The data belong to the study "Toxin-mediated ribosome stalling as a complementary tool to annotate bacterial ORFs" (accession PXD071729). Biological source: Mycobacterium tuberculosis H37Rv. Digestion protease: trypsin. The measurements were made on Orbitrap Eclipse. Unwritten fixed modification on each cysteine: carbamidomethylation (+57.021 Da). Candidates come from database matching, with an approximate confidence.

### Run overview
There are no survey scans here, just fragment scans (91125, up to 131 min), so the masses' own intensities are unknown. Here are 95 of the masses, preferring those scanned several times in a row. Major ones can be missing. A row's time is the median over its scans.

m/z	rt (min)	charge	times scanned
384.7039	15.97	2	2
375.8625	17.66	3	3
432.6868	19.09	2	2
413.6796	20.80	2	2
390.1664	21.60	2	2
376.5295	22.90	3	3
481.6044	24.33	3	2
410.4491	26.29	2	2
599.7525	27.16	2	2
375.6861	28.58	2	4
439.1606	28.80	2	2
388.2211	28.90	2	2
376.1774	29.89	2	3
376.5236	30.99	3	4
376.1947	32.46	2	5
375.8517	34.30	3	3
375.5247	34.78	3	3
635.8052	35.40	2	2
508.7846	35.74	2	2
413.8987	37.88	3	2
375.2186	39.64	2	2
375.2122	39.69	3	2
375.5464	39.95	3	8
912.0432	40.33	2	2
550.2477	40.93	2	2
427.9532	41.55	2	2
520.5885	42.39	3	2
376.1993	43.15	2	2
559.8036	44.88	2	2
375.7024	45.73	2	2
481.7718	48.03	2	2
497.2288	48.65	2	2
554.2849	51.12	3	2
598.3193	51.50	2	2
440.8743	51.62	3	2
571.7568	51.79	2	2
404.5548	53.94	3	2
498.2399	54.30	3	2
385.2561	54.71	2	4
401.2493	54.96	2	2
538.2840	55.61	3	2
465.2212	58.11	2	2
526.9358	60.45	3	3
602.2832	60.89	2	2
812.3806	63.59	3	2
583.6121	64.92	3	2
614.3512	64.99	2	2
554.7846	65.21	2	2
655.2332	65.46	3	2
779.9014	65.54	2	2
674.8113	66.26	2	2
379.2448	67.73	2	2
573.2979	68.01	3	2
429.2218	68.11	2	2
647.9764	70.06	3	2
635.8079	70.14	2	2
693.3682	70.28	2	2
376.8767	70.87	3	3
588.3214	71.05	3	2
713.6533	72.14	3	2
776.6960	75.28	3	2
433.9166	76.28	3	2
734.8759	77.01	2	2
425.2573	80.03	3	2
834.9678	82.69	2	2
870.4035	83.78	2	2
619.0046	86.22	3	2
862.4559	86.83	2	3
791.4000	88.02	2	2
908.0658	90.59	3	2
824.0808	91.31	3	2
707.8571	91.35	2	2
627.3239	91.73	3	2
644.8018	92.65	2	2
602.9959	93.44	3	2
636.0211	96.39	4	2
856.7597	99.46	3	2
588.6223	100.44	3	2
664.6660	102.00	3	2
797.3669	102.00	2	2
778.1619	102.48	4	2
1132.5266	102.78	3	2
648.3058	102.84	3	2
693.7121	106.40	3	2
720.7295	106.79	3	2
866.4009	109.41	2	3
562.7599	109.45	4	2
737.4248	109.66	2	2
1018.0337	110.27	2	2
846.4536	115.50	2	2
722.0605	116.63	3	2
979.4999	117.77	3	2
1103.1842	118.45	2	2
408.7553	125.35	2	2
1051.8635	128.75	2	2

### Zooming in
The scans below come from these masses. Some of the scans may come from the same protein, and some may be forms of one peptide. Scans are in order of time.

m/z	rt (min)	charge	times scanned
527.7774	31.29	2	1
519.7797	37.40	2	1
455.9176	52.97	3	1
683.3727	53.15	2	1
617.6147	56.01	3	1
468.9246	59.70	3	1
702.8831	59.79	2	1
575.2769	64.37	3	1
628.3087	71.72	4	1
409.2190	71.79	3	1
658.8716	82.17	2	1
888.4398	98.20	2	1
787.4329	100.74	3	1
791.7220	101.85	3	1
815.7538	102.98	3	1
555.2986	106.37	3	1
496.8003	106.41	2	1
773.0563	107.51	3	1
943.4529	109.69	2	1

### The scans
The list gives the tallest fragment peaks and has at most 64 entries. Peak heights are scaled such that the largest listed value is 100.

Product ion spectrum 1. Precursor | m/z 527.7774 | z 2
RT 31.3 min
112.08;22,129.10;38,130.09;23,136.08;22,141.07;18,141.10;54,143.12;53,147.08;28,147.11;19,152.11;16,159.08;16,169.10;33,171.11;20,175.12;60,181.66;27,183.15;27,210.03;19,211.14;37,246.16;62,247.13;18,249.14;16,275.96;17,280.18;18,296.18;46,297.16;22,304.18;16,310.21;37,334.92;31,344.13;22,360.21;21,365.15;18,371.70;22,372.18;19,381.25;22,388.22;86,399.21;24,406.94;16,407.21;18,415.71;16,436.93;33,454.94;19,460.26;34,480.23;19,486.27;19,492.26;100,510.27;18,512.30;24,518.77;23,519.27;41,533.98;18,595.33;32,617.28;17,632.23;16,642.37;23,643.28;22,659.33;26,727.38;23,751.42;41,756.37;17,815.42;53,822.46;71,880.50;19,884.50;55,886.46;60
Annotated peaks:
* 175.12 = y1 +R
* 399.21 = y3 +SH
* 512.30 = y4 +I
* 659.33 = y5 +M[+15.9949]
* 815.42 = y7 +GV
* 886.46 = y8 +A
* 492.26 = y9++ +P
* 169.10 = b2 +AP
* 297.16 = b4 +AG
* 595.33 = y5-CH4SO
* 822.46 = y8-CH4SO
* 460.26 = y9-CH4SO++
* 141.10 = a2
* 518.77 = precursor-H2O++
* 519.27 = precursor-NH3++
Leading candidate: APAGVM[+15.9949]ISHR, 99%
From: Putative fatty-acid--CoA ligase FadD21 (fadD21, P9WQ49)

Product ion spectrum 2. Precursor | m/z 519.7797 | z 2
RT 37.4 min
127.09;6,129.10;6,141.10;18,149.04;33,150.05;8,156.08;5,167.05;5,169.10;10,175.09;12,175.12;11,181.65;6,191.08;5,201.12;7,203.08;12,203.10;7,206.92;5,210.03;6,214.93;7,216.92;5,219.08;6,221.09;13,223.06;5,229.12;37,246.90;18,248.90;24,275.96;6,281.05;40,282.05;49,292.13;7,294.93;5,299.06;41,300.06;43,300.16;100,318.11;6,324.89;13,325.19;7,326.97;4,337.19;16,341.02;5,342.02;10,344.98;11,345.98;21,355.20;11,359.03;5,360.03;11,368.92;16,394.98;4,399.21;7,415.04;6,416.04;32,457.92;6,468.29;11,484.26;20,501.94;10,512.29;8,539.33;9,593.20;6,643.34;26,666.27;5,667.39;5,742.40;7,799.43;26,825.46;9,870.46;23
Relative to scan 1, the neutral mass is about 16.00 Da lighter. The peaks in common include that scan's b2, y1, y3 and y4. Moved by the same mass, divided by the ion's charge: scan 1's y5 to 643.34, y7 to 799.43, y8 to 870.46, y9++ to 484.26.
Annotated peaks:
* 175.12 = y1 +R
* 399.21 = y3 +SH
* 512.29 = y4 +I
* 643.34 = y5 +M
* 742.40 = y6 +V
* 799.43 = y7 +G
* 870.46 = y8 +A
* 484.26 = y9++ +P
* 169.10 = b2 +AP
* 141.10 = a2
Leading candidate: APAGVMISHR, 99%
From: Putative fatty-acid--CoA ligase FadD21 (fadD21, P9WQ49)
Probable second peptide in the scan: LTSAQAPPVR (2+, m/z 520.30): y4 468.29, y5 539.33, y6 667.39, y8 825.46

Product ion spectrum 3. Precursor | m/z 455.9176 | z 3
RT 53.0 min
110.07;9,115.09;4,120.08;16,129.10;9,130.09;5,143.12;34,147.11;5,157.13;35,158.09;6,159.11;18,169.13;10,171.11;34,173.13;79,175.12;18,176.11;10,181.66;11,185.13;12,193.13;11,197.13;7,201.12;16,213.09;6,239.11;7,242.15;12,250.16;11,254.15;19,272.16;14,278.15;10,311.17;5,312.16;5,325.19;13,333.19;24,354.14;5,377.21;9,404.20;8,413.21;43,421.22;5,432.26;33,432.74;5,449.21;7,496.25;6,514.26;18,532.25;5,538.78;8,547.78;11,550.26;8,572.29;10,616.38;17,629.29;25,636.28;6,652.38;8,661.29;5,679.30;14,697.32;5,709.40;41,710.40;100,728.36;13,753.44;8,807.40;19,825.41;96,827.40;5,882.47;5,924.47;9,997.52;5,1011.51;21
Annotated peaks:
* 147.11 = y1 +K
* 514.26 = y4 +HTE
* 629.29 = y5 +D
* 728.36 = y6 +V
* 825.41 = y7 +P
* 413.21 = y7++
* 924.47 = y8 +V
* 1011.51 = y9 +S
* 171.11 = b2 +VA
* 242.15 = b3 +A
* 129.10 = y1-H2O
* 130.09 = y1-NH3
* 496.25 = y4-H2O
* 807.40 = y7-H2O
* 404.20 = y7-H2O++
* 143.12 = a2
* 254.15 = internal AIS-H2O
* 272.16 = internal AIS
* 312.16 = internal PVD
* 354.14 = internal DHT
* 449.21 = internal PVDH
* 550.26 = internal PVDHT
* 679.30 = internal PVDHTE
* 110.07 = Imm-H
Leading candidate: VAAISVPVDHTEK, 99%
From: Putative fatty-acid--CoA ligase FadD21 (fadD21, P9WQ49)

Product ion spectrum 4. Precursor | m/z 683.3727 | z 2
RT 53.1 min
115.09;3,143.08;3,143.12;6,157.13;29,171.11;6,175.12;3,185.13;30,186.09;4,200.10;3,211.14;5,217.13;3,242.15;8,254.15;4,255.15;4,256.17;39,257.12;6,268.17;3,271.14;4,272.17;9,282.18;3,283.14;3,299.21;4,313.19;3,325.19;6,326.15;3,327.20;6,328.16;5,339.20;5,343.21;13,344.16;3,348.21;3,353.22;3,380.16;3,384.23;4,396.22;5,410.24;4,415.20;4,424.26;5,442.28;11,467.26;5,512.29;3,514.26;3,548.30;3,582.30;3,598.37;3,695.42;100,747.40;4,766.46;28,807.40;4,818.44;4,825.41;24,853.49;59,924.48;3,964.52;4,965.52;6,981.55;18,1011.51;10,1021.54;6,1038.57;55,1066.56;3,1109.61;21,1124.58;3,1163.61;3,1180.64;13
Same neutral mass as scan 3, in a different charge state and at about the same time. The peaks in common include scan 3's b2, b3, y4, y7, y8 and y9.
Annotated peaks:
* 514.26 = y4
* 825.41 = y7 +PVD
* 924.48 = y8 +V
* 1011.51 = y9 +S
* 1124.58 = y10 +I
* 171.11 = b2 +VA
* 242.15 = b3 +A
* 807.40 = y7-H2O
* 424.26 = b5-H2O
* 143.12 = a2
Leading candidate: VAAISVPVDHTEK, 90%
From: Putative fatty-acid--CoA ligase FadD21 (fadD21, P9WQ49)
Probable second peptide in the scan: ALAAGQSAPGVVAPR (2+, m/z 682.89): y1 175.12, b2 185.13, b3 256.17, y2 272.17, b4 327.20, y3 343.21, b5 384.23, y4 442.28, y6 598.37, y7 695.42, y8 766.46, y9 853.49, y10 981.55, y11 1038.57, y12 1109.61, y13 1180.64

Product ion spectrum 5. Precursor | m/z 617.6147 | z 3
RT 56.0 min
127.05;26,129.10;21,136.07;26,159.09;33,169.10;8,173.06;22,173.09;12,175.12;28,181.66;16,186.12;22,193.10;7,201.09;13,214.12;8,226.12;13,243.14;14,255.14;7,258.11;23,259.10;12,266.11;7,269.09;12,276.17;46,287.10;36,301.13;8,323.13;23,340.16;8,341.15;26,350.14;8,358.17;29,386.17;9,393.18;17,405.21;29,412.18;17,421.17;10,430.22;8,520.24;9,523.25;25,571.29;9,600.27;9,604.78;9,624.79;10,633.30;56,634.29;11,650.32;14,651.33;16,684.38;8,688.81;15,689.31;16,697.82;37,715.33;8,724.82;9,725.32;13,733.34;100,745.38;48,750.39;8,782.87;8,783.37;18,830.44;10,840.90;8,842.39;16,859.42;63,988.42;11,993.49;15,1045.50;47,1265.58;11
Annotated peaks:
* 175.12 = y1 +R
* 276.17 = y2 +T
* 405.21 = y3 +E
* 520.24 = y4 +D
* 745.38 = y6 +KP
* 859.42 = y7 +N
* 430.22 = y7++
* 1045.50 = y8 +W
* 523.25 = y8++
* 604.78 = y9++ +Y
* 1265.58 = y10 +G
* 633.30 = y10++
* 697.82 = y11++ +E
* 733.34 = y12++ +A
* 782.87 = y13++ +V
* 173.06 = b2 +GD
* 287.10 = b3 +N
* 386.17 = b4 +V
* 842.39 = y7-NH3
* 624.79 = y10-NH3++
* 688.81 = y11-H2O++
* 689.31 = y11-NH3++
* 724.82 = y12-NH3++
* 269.09 = b3-H2O
* 259.10 = a3
* 358.17 = a4
* 173.09 = internal AE-CO
* 186.12 = internal NV-CO
* 201.09 = internal AE
* 214.12 = internal NV
* 243.14 = internal NK
* 258.11 = internal AEG
* 301.13 = internal WN
* 136.07 = Imm-Y
* 159.09 = Imm-W
* 725.32 = y12-NH3++ 13C
Leading candidate: GDNVAEGYWNKPDETR, 99%
From: Putative fatty-acid--CoA ligase FadD21 (fadD21, P9WQ49)

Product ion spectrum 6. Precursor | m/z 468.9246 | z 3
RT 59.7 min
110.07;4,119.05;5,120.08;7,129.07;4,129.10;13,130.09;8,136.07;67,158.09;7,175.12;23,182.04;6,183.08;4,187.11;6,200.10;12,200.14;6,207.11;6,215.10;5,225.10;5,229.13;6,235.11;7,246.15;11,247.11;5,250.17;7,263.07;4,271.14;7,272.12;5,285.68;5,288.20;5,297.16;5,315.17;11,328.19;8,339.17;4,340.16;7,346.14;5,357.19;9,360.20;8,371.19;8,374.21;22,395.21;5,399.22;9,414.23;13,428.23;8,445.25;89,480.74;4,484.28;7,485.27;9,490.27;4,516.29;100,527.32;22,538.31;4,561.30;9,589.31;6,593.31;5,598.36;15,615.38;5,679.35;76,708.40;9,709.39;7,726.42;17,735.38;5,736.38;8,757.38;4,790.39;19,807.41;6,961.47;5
Annotated peaks:
* 175.12 = y1 +R
* 246.15 = y2 +A
* 374.21 = y3 +Q
* 445.25 = y4 +A
* 516.29 = y5 +A
* 679.35 = y6 +Y
* 807.41 = y7 +Q
* 200.14 = b2 +AK
* 315.17 = b3 +D
* 414.23 = b4 +V
* 527.32 = b5 +L
* 598.36 = b6 +A
* 726.42 = b7 +Q
* 158.09 = y1-NH3
* 229.13 = y2-NH3
* 357.19 = y3-NH3
* 428.23 = y4-NH3
* 790.39 = y7-NH3
* 297.16 = b3-H2O
* 709.39 = b7-NH3
* 187.11 = internal DV-CO
* 200.10 = internal AQ
* 207.11 = internal YA-CO
* 215.10 = internal DV
* 235.11 = internal YA
* 271.14 = internal AAQ
* 328.19 = internal DVL
* 399.22 = internal DVLA
* 136.07 = Imm-Y
Leading candidate: AKDVLAQYAAQAR, 99%
From: Nonaprenyl diphosphate synthase (grcC1, O06428)

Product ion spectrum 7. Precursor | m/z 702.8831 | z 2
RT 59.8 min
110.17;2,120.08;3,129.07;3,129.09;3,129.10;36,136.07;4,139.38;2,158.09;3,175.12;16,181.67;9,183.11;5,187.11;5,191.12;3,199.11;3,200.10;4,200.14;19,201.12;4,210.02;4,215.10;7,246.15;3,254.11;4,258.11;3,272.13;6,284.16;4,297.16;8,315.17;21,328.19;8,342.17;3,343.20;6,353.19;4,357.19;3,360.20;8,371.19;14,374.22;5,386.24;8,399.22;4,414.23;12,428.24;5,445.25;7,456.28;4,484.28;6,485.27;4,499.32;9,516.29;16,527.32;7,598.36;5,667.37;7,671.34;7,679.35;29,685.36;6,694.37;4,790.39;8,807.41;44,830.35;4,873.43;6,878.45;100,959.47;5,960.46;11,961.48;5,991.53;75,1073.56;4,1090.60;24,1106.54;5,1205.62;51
Same neutral mass as scan 6, at another charge and at about the same time. Recurring here: that scan's b6, y1, y2, y3, y4, y5, y6 and y7.
Annotated peaks:
* 175.12 = y1 +R
* 246.15 = y2 +A
* 374.22 = y3 +Q
* 445.25 = y4 +A
* 516.29 = y5 +A
* 679.35 = y6 +Y
* 807.41 = y7 +Q
* 878.45 = y8 +A
* 991.53 = y9 +L
* 1090.60 = y10 +V
* 1205.62 = y11 +D
* 667.37 = y12++ +K
* 200.14 = b2 +AK
* 315.17 = b3 +D
* 414.23 = b4 +V
* 527.32 = b5 +L
* 598.36 = b6 +A
* 158.09 = y1-NH3
* 357.19 = y3-NH3
* 790.39 = y7-NH3
* 1073.56 = y10-NH3
* 183.11 = b2-NH3
* 297.16 = b3-H2O
* 386.24 = a4
* 499.32 = a5
* 694.37 = precursor-NH3++
* 187.11 = internal DV-CO
* 200.10 = internal AQ
* 215.10 = internal DV
* 328.19 = internal DVL
* 343.20 = internal KDV
* 399.22 = internal DVLA
* 456.28 = internal KDVL
* 136.07 = Imm-Y
Leading candidate: AKDVLAQYAAQAR, 99%
From: Nonaprenyl diphosphate synthase (grcC1, O06428)

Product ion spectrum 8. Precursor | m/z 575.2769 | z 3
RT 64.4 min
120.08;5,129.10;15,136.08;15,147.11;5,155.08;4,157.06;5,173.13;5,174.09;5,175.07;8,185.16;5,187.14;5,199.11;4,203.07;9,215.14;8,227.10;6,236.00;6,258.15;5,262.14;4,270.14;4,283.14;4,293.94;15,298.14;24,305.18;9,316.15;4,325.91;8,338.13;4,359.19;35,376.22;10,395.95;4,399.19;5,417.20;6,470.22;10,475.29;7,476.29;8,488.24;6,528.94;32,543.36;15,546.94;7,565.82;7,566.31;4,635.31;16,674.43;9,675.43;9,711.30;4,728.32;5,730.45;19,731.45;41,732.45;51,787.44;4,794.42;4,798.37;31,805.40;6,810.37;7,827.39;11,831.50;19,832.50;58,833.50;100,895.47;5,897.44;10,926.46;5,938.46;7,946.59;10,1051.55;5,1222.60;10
Annotated peaks:
* 147.11 = y1 +K
* 262.14 = y2 +D
* 359.19 = y3 +P
* 488.24 = y4 +E
* 635.31 = y5 +F
* 798.37 = y6 +Y
* 897.44 = y7 +V
* 1222.60 = y10 +PEV
* 805.40 = y14++
* 728.32 = b7
* 827.39 = b8 +V
* 926.46 = b9 +V
* 129.10 = y1-H2O
* 470.22 = y4-H2O
* 711.30 = b7-NH3
* 810.37 = b8-NH3
* 174.09 = a2
* 120.08 = Imm-F
* 136.08 = Imm-Y
Leading candidate: NSGDKPEVVYFEPDK, 99%
From: Putative fatty-acid--CoA ligase FadD21 (fadD21, P9WQ49)
Probable second peptide in the scan: DSITGVVVASAK (2+, m/z 573.82): b2 203.07, y3 305.18, b3 316.15, y4 376.22, b4 417.20, y5 475.29, y8 730.45, y9 831.50

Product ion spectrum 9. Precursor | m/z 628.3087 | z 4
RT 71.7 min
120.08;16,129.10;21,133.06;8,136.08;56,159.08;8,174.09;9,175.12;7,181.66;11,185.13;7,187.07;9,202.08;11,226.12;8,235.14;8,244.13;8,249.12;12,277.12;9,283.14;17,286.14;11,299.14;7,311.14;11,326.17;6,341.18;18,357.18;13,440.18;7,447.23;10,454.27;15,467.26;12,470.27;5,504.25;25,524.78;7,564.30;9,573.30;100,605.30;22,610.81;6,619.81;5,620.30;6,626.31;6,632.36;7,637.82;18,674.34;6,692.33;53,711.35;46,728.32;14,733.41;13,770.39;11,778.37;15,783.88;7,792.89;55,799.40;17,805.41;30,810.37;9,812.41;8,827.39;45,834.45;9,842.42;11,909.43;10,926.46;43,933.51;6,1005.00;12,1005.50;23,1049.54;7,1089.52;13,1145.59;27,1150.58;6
Relative to scan 8, the neutral mass is about 786.40 Da heavier. The peaks in common include scan 8's b7, b8 and b9. Moved by the same mass: that scan's y1 to 933.51 (y9 here), y3 to 1145.59 (y11 here).
Annotated peaks:
* 175.12 = y1 +R
* 447.23 = y4 +SAN
* 504.25 = y5 +G
* 605.30 = y6 +T
* 692.33 = y7 +S
* 805.41 = y8 +L
* 933.51 = y9 +K
* 467.26 = y9++
* 524.78 = y10++ +D
* 1145.59 = y11 +P
* 573.30 = y11++
* 637.82 = y12++ +E
* 711.35 = y13++ +F
* 792.89 = y14++ +Y
* 842.42 = y15++ +V
* 1005.00 = y18++ +PEV
* 770.39 = y21+++ +GDK
* 799.40 = y22+++ +S
* 202.08 = b2 +NS
* 728.32 = b7
* 827.39 = b8 +V
* 926.46 = b9 +V
* 1089.52 = b10 +Y
* 564.30 = y11-H2O++
* 783.88 = y14-H2O++
* 810.37 = b8-NH3
* 909.43 = b9-NH3
* 174.09 = a2
* 159.08 = internal TG
* 244.13 = internal DK
* 249.12 = internal FE-CO
* 277.12 = internal FE
* 283.14 = internal YF-CO
* 311.14 = internal YF
* 326.17 = internal PEV
* 341.18 = internal DKP
* 440.18 = internal YFE
* 454.27 = internal KPEV
* 120.08 = Imm-F
* 136.08 = Imm-Y
* 1005.50 = y18++ 13C
Leading candidate: NSGDKPEVVYFEPDKLSTGSANR, 99%
From: Putative fatty-acid--CoA ligase FadD21 (fadD21, P9WQ49)

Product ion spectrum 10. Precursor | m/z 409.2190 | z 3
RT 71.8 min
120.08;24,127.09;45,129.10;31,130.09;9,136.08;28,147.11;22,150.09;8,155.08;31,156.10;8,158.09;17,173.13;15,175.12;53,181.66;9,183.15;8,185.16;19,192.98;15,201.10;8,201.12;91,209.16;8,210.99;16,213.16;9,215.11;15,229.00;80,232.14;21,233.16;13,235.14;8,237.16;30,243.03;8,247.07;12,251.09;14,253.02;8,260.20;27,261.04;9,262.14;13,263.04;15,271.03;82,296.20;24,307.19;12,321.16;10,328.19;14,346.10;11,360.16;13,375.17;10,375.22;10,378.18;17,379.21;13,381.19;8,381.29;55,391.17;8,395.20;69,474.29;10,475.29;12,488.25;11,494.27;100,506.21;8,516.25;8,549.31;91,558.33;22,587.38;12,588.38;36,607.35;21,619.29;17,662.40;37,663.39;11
Annotated peaks:
* 175.12 = y1 +R
* 232.14 = y2 +G
* 395.20 = y3 +Y
* 494.27 = y4 +V
* 607.35 = y5 +I
* 375.17 = b3 +MKD
* 506.21 = b4 +M
* 619.29 = b5 +L
* 158.09 = y1-NH3
* 215.11 = y2-NH3
* 378.18 = y3-NH3
* 360.16 = internal DML
* 488.25 = internal KDML
* 136.08 = Imm-Y
Leading candidate: MKDMLIVYGR, 99%
From: Putative fatty-acid--CoA ligase FadD21 (fadD21, P9WQ49)

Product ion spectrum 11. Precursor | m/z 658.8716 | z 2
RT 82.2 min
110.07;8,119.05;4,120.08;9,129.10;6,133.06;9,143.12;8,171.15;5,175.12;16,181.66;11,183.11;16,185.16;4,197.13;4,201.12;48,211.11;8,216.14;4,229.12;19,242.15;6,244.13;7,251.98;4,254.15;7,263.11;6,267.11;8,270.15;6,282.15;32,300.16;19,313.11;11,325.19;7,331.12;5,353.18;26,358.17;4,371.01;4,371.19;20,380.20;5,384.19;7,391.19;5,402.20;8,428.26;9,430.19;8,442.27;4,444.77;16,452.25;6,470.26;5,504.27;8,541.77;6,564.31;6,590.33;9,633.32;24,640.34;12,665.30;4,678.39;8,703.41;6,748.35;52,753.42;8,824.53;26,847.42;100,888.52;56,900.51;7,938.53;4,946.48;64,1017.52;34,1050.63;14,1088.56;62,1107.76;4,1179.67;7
Annotated peaks:
* 175.12 = y1 +R
* 428.26 = y4 +VPG
* 640.34 = y6 +PD
* 753.42 = y7 +L
* 1050.63 = y10 +LAL
* 1179.67 = y11 +E
* 267.11 = b2 +HE
* 380.20 = b3 +L
* 564.31 = b5 +AL
* 110.07 = Imm-H
Leading candidate: HELALLPDVPGR, 90%
From: Nonaprenyl diphosphate synthase (grcC1, O06428)
Probable second peptide in the scan: EVAAVVDELTDR (2+, m/z 658.84): b2 229.12, b3 300.16, b4 371.19, y3 391.19, b5 470.26, y5 633.32, y6 748.35, y7 847.42, y8 946.48, y9 1017.52, y10 1088.56

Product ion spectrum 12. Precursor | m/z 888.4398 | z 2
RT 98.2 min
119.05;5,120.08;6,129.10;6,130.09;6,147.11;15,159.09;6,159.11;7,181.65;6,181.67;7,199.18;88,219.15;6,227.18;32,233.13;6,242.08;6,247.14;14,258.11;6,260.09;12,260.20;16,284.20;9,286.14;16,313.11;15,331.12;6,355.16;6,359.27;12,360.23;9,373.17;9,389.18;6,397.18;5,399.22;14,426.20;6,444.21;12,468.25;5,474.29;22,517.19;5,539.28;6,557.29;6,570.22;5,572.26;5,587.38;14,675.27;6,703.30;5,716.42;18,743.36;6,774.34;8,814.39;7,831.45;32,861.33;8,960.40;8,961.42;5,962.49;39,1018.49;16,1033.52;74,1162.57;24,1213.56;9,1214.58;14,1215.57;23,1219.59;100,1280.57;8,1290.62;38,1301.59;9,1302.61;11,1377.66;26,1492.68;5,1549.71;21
Annotated peaks:
* 147.11 = y1 +K
* 260.20 = y2 +I
* 359.27 = y3 +V
* 474.29 = y4 +D
* 587.38 = y5 +L
* 716.42 = y6 +E
* 831.45 = y7 +D
* 962.49 = y8 +M
* 1033.52 = y9 +A
* 1162.57 = y10 +E
* 1219.59 = y11 +G
* 1290.62 = y12 +A
* 1377.66 = y13 +S
* 1492.68 = y14 +D
* 1549.71 = y15 +G
* 227.18 = b2 +LL
* 284.20 = b3 +G
* 399.22 = b4 +D
* 557.29 = b6 +SA
* 743.36 = b8 +GE
* 129.10 = y1-H2O
* 130.09 = y1-NH3
* 539.28 = b6-H2O
* 199.18 = a2
* 242.08 = internal GDS-H2O
* 258.11 = internal AGE
* 260.09 = internal GDS
* 286.14 = internal LGD
* 331.12 = internal GDSA
* 373.17 = internal LGDS
Leading candidate: LLGDSAGEAMDELDVIK, 99%
From: Putative fatty-acid--CoA ligase FadD21 (fadD21, P9WQ49)

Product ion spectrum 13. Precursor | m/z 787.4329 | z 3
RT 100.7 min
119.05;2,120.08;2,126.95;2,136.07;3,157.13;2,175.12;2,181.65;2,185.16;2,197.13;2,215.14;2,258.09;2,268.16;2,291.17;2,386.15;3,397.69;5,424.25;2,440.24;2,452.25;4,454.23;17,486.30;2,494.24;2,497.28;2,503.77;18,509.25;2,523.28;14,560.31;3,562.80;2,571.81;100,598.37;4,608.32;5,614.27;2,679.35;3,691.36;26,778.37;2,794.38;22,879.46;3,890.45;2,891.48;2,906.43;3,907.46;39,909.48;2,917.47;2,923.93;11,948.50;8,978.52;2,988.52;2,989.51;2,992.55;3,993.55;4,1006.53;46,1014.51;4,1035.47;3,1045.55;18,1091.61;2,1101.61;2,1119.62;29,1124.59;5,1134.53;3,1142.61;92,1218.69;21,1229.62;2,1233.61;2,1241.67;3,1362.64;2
Annotated peaks:
* 291.17 = y3 +SGK
* 691.36 = y7
* 891.48 = y9 +SI
* 948.50 = y10 +G
* 1045.55 = y11 +P
* 523.28 = y11++
* 1142.61 = y12 +P
* 571.81 = y12++
* 1241.67 = y13 +V
* 509.25 = b5
* 608.32 = b6 +V
* 679.35 = b7 +A
* 794.38 = b8 +D
* 397.69 = b8++
* 907.46 = b9 +L
* 454.23 = b9++
* 1006.53 = b10 +V
* 503.77 = b10++
* 1119.62 = b11 +L
* 560.31 = b11++
* 1218.69 = b12 +V
* 1124.59 = y12-H2O
* 562.80 = y12-H2O++
* 988.52 = b10-H2O
* 989.51 = b10-NH3
* 1101.61 = b11-H2O
* 197.13 = internal VP
* 452.25 = internal PPGSI
Leading candidate: SHGLNVADLVLVPPGSIPTTTSGK, 99%
From: Putative fatty-acid--CoA ligase FadD21 (fadD21, P9WQ49)
Probable second peptide in the scan: LTAAGVPCQVEVVEGAFHGFDR (3+, m/z 787.05): y1 175.12, b2 215.14, y4 494.24, y6 778.37, y8 906.43, y9 1035.47, y10 1134.53, y12 1362.64

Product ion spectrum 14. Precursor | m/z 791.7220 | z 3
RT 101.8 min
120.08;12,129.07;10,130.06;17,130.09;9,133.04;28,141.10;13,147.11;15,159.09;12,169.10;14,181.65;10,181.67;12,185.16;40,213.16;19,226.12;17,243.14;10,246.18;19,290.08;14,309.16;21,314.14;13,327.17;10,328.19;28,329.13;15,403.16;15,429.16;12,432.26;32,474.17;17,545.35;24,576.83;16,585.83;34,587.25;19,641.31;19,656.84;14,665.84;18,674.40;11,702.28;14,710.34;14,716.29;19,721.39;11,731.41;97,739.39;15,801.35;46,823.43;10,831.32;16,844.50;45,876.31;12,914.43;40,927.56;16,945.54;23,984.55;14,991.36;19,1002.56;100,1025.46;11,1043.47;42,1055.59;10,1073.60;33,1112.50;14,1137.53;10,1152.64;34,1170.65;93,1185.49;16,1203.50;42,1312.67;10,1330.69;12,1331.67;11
Annotated peaks:
* 147.11 = y1 +K
* 246.18 = y2 +V
* 432.26 = y3 +W
* 545.35 = y4 +I
* 674.40 = y5 +E
* 731.41 = y6 +G
* 844.50 = y7 +I
* 945.54 = y8 +T
* 1002.56 = y9 +G
* 1073.60 = y10 +A
* 1170.65 = y11 +P
* 585.83 = y11++
* 1330.69 = y12 +C
* 665.84 = y12++
* 213.16 = b2 +IV
* 328.19 = b3 +D
* 641.31 = b6 +PDT
* 801.35 = b7 +C
* 914.43 = b8 +I
* 1043.47 = b9 +E
* 1203.50 = b10 +C
* 130.09 = y1-NH3
* 984.55 = y9-H2O
* 1055.59 = y10-H2O
* 1152.64 = y11-H2O
* 576.83 = y11-H2O++
* 1312.67 = y12-H2O
* 656.84 = y12-H2O++
* 1025.46 = b9-H2O
* 1185.49 = b10-H2O
* 185.16 = a2
* 129.07 = internal AG
* 141.10 = internal PA-CO
* 169.10 = internal PA
* 226.12 = internal PAG
* 243.14 = internal IE
* 290.08 = internal EC
* 314.14 = internal PDT
* 329.13 = internal CPA
* 403.16 = internal CIE
* 429.16 = internal DPDT
* 474.17 = internal PDTC
* 587.25 = internal PDTCI
* 716.29 = internal PDTCIE
* 133.04 = Imm-C(cam)
* 159.09 = Imm-W
Leading candidate: IVDPDTCIECPAGTIGEIWVK, 99%
From: Putative fatty-acid--CoA ligase FadD21 (fadD21, P9WQ49)

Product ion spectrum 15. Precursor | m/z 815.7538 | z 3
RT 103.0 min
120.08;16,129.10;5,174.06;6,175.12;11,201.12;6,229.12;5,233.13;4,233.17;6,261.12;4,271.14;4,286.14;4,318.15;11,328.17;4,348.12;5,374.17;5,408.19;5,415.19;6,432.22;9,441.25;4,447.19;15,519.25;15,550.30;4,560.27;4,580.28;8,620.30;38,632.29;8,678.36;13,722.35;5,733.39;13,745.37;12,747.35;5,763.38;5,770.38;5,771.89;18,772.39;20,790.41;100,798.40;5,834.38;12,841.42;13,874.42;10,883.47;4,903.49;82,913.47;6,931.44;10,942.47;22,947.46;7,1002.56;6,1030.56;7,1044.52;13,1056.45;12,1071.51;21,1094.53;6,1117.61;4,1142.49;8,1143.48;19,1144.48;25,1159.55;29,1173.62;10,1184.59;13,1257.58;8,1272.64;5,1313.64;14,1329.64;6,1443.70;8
Annotated peaks:
* 175.12 = y1 +R
* 432.22 = y4 +GAE
* 519.25 = y5 +S
* 620.30 = y6 +T
* 733.39 = y7 +I
* 790.41 = y8 +G
* 903.49 = y9 +L
* 1002.56 = y10 +V
* 1173.62 = y12 +GN
* 632.29 = b6
* 745.37 = b7 +I
* 874.42 = b8 +E
* 931.44 = b9 +G
* 1044.52 = b10 +L
* 1159.55 = b11 +D
* 580.28 = b11++
* 1272.64 = b12 +L
* 1443.70 = b14 +GN
* 722.35 = b14++
* 771.89 = b15++ +V
* 772.39 = y8-H2O
* 201.12 = internal DI-CO
* 229.12 = internal DI
* 271.14 = internal GNV
* 286.14 = internal GLD
* 415.19 = internal DADI
Leading candidate: KTTDADIEGLDLGNVLGITSGAER, 99%
From: Putative fatty-acid--CoA ligase FadD21 (fadD21, P9WQ49)

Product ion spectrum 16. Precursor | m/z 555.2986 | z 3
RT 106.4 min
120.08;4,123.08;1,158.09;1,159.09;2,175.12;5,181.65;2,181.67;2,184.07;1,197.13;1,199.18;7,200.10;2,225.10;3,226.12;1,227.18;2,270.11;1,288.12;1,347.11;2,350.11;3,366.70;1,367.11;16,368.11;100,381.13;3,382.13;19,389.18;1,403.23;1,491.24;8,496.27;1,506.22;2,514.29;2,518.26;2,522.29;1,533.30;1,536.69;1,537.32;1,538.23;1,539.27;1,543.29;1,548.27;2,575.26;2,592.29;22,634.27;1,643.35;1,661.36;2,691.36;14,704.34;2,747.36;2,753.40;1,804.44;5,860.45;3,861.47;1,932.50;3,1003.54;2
Annotated peaks:
* 175.12 = y1 +R
* 491.24 = y4 +GQM
* 592.29 = y5 +T
* 691.36 = y6 +V
* 804.44 = y7 +L
* 932.50 = y8 +Q
* 1003.54 = y9 +A
* 227.18 = b2 +II
* 514.29 = b5 +ADT
* 661.36 = b6 +F
* 860.45 = b8 +AQ
* 158.09 = y1-NH3
* 575.26 = y5-NH3
* 496.27 = b5-H2O
* 643.35 = b6-H2O
* 199.18 = a2
* 270.11 = internal ADT-H2O
* 288.12 = internal ADT
* 120.08 = Imm-F
Leading candidate: IIADTFAQLVTGQMR, 99%
From: Nonaprenyl diphosphate synthase (grcC1, O06428)

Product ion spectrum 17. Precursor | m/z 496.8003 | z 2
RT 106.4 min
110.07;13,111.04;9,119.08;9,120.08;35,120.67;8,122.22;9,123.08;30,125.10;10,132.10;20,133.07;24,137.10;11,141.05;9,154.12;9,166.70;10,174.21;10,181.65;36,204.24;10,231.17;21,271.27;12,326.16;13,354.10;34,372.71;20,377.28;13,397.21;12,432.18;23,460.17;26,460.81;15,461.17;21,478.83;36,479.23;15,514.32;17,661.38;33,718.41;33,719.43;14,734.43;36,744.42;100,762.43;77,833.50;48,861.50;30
Annotated peaks:
* 132.10 = y1 +L
* 231.17 = y2 +V
* 514.32 = b4
* 661.38 = b5 +F
* 762.43 = b6 +T
* 861.50 = b7 +V
* 744.42 = b6-H2O
* 372.71 = b6-H2O++
* 734.43 = a6
* 833.50 = a7
* 120.08 = Imm-F
Leading candidate: FRPLFTVL, 99%
From: Nonaprenyl diphosphate synthase (grcC1, O06428) (or a close relative)

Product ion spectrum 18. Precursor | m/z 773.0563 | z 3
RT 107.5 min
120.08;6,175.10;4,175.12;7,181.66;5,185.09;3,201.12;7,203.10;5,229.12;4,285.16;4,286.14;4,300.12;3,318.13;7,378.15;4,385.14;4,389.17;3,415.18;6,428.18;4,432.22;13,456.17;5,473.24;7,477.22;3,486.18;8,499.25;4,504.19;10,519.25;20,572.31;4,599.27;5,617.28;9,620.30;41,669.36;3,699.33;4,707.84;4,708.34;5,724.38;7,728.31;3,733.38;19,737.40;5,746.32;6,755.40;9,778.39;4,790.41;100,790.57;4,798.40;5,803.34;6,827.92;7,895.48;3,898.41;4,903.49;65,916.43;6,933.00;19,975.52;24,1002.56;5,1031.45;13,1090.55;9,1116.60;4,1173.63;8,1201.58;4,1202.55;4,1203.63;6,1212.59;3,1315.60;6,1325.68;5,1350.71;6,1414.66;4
Compared with scan 15, this peptide measures about 128.09 Da lighter. The peaks in common include that scan's y4, y5, y6, y7, y8, y9, y10 and y12. Moved by the same mass: scan 15's b6 to 504.19 (b5 here), b7 to 617.28 (b6 here), b8 to 746.32 (b7 here), b9 to 803.34 (b8 here), b10 to 916.43 (b9 here).
Annotated peaks:
* 175.12 = y1 +R
* 432.22 = y4 +GAE
* 519.25 = y5 +S
* 620.30 = y6 +T
* 733.38 = y7 +I
* 790.41 = y8 +G
* 903.49 = y9 +L
* 1002.56 = y10 +V
* 1116.60 = y11 +N
* 1173.63 = y12 +G
* 203.10 = b2 +TT
* 318.13 = b3 +D
* 389.17 = b4 +A
* 504.19 = b5 +D
* 617.28 = b6 +I
* 746.32 = b7 +E
* 803.34 = b8 +G
* 916.43 = b9 +L
* 1031.45 = b10 +D
* 1201.58 = b12 +LG
* 1315.60 = b13 +N
* 1414.66 = b14 +V
* 185.09 = b2-H2O
* 300.12 = b3-H2O
* 486.18 = b5-H2O
* 599.27 = b6-H2O
* 728.31 = b7-H2O
* 898.41 = b9-H2O
* 175.10 = a2
* 201.12 = internal DI-CO
* 229.12 = internal DI
* 285.16 = internal LGN
* 286.14 = internal GLD
* 415.18 = internal DADI
Leading candidate: TTDADIEGLDLGNVLGITSGAER, 99%
From: Putative fatty-acid--CoA ligase FadD21 (fadD21, P9WQ49)
Probable second peptide in the scan: VPFLDPEVFAVASR (2+, m/z 773.92): b5 572.31, b6 669.36, b7 798.40, y9 975.52, y10 1090.55, y11 1203.63, y12 1350.71

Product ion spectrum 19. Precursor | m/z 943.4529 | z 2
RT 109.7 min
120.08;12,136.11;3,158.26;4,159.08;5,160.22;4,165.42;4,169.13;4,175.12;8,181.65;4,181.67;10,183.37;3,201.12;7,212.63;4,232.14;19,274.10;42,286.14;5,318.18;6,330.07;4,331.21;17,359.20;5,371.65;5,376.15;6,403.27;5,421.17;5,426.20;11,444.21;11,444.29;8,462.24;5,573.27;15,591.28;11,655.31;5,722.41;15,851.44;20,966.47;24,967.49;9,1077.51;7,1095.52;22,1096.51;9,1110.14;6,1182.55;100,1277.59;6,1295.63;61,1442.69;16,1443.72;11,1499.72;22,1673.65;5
Annotated peaks:
* 175.12 = y1 +R
* 232.14 = y2 +G
* 331.21 = y3 +V
* 444.29 = y4 +I
* 722.41 = y6 +MF
* 851.44 = y7 +E
* 966.47 = y8 +D
* 1095.52 = y9 +E
* 1182.55 = y10 +S
* 1295.63 = y11 +L
* 1442.69 = y12 +F
* 1499.72 = y13 +G
* 159.08 = b2 +TG
* 274.10 = b3 +D
* 444.21 = b5 +LG
* 591.28 = b6 +F
* 1077.51 = y9-H2O
* 426.20 = b5-H2O
* 573.27 = b6-H2O
* 201.12 = internal LS
* 286.14 = internal GDL
* 318.18 = internal LGF
* 120.08 = Imm-F
Leading candidate: TGDLGFLSEDEMFIVGR, 99%
From: Putative fatty-acid--CoA ligase FadD21 (fadD21, P9WQ49)

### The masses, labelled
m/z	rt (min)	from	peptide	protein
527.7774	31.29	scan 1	APAGVM[+15.9949]ISHR	fadD21
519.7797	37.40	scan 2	APAGVMISHR	fadD21
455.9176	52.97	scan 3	VAAISVPVDHTEK	fadD21
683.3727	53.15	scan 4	VAAISVPVDHTEK	fadD21
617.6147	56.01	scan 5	GDNVAEGYWNKPDETR	fadD21
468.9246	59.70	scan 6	AKDVLAQYAAQAR	grcC1
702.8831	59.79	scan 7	AKDVLAQYAAQAR	grcC1
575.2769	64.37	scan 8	NSGDKPEVVYFEPDK	fadD21
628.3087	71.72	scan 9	NSGDKPEVVYFEPDKLSTGSANR	fadD21
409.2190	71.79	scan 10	MKDMLIVYGR	fadD21
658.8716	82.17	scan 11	HELALLPDVPGR	grcC1
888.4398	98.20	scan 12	LLGDSAGEAMDELDVIK	fadD21
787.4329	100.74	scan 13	SHGLNVADLVLVPPGSIPTTTSGK	fadD21
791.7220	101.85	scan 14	IVDPDTCIECPAGTIGEIWVK	fadD21
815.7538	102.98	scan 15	KTTDADIEGLDLGNVLGITSGAER	fadD21
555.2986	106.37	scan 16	IIADTFAQLVTGQMR	grcC1
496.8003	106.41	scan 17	FRPLFTVL	grcC1 (or a close relative)
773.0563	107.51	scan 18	TTDADIEGLDLGNVLGITSGAER	fadD21
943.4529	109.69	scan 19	TGDLGFLSEDEMFIVGR	fadD21

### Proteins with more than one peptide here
- Scans 1, 2, 3, 4, 5, 8, 9, 10, 12, 13, 14, 15, 18 and 19: 12 peptides of Putative fatty-acid--CoA ligase FadD21 (fadD21, P9WQ49). These scans cover residues 176-185, 278-301, 341-363, 385-421, 443-469, 488-500, 509-525 and 535-558 of its 578 residues.
- Scans 6, 7, 11, 16 and 17: 4 peptides of Nonaprenyl diphosphate synthase (grcC1, O06428). These scans cover residues 59-66, 146-160 and 296-320 of its 335 residues. 1 of the peptides could also come from a close relative.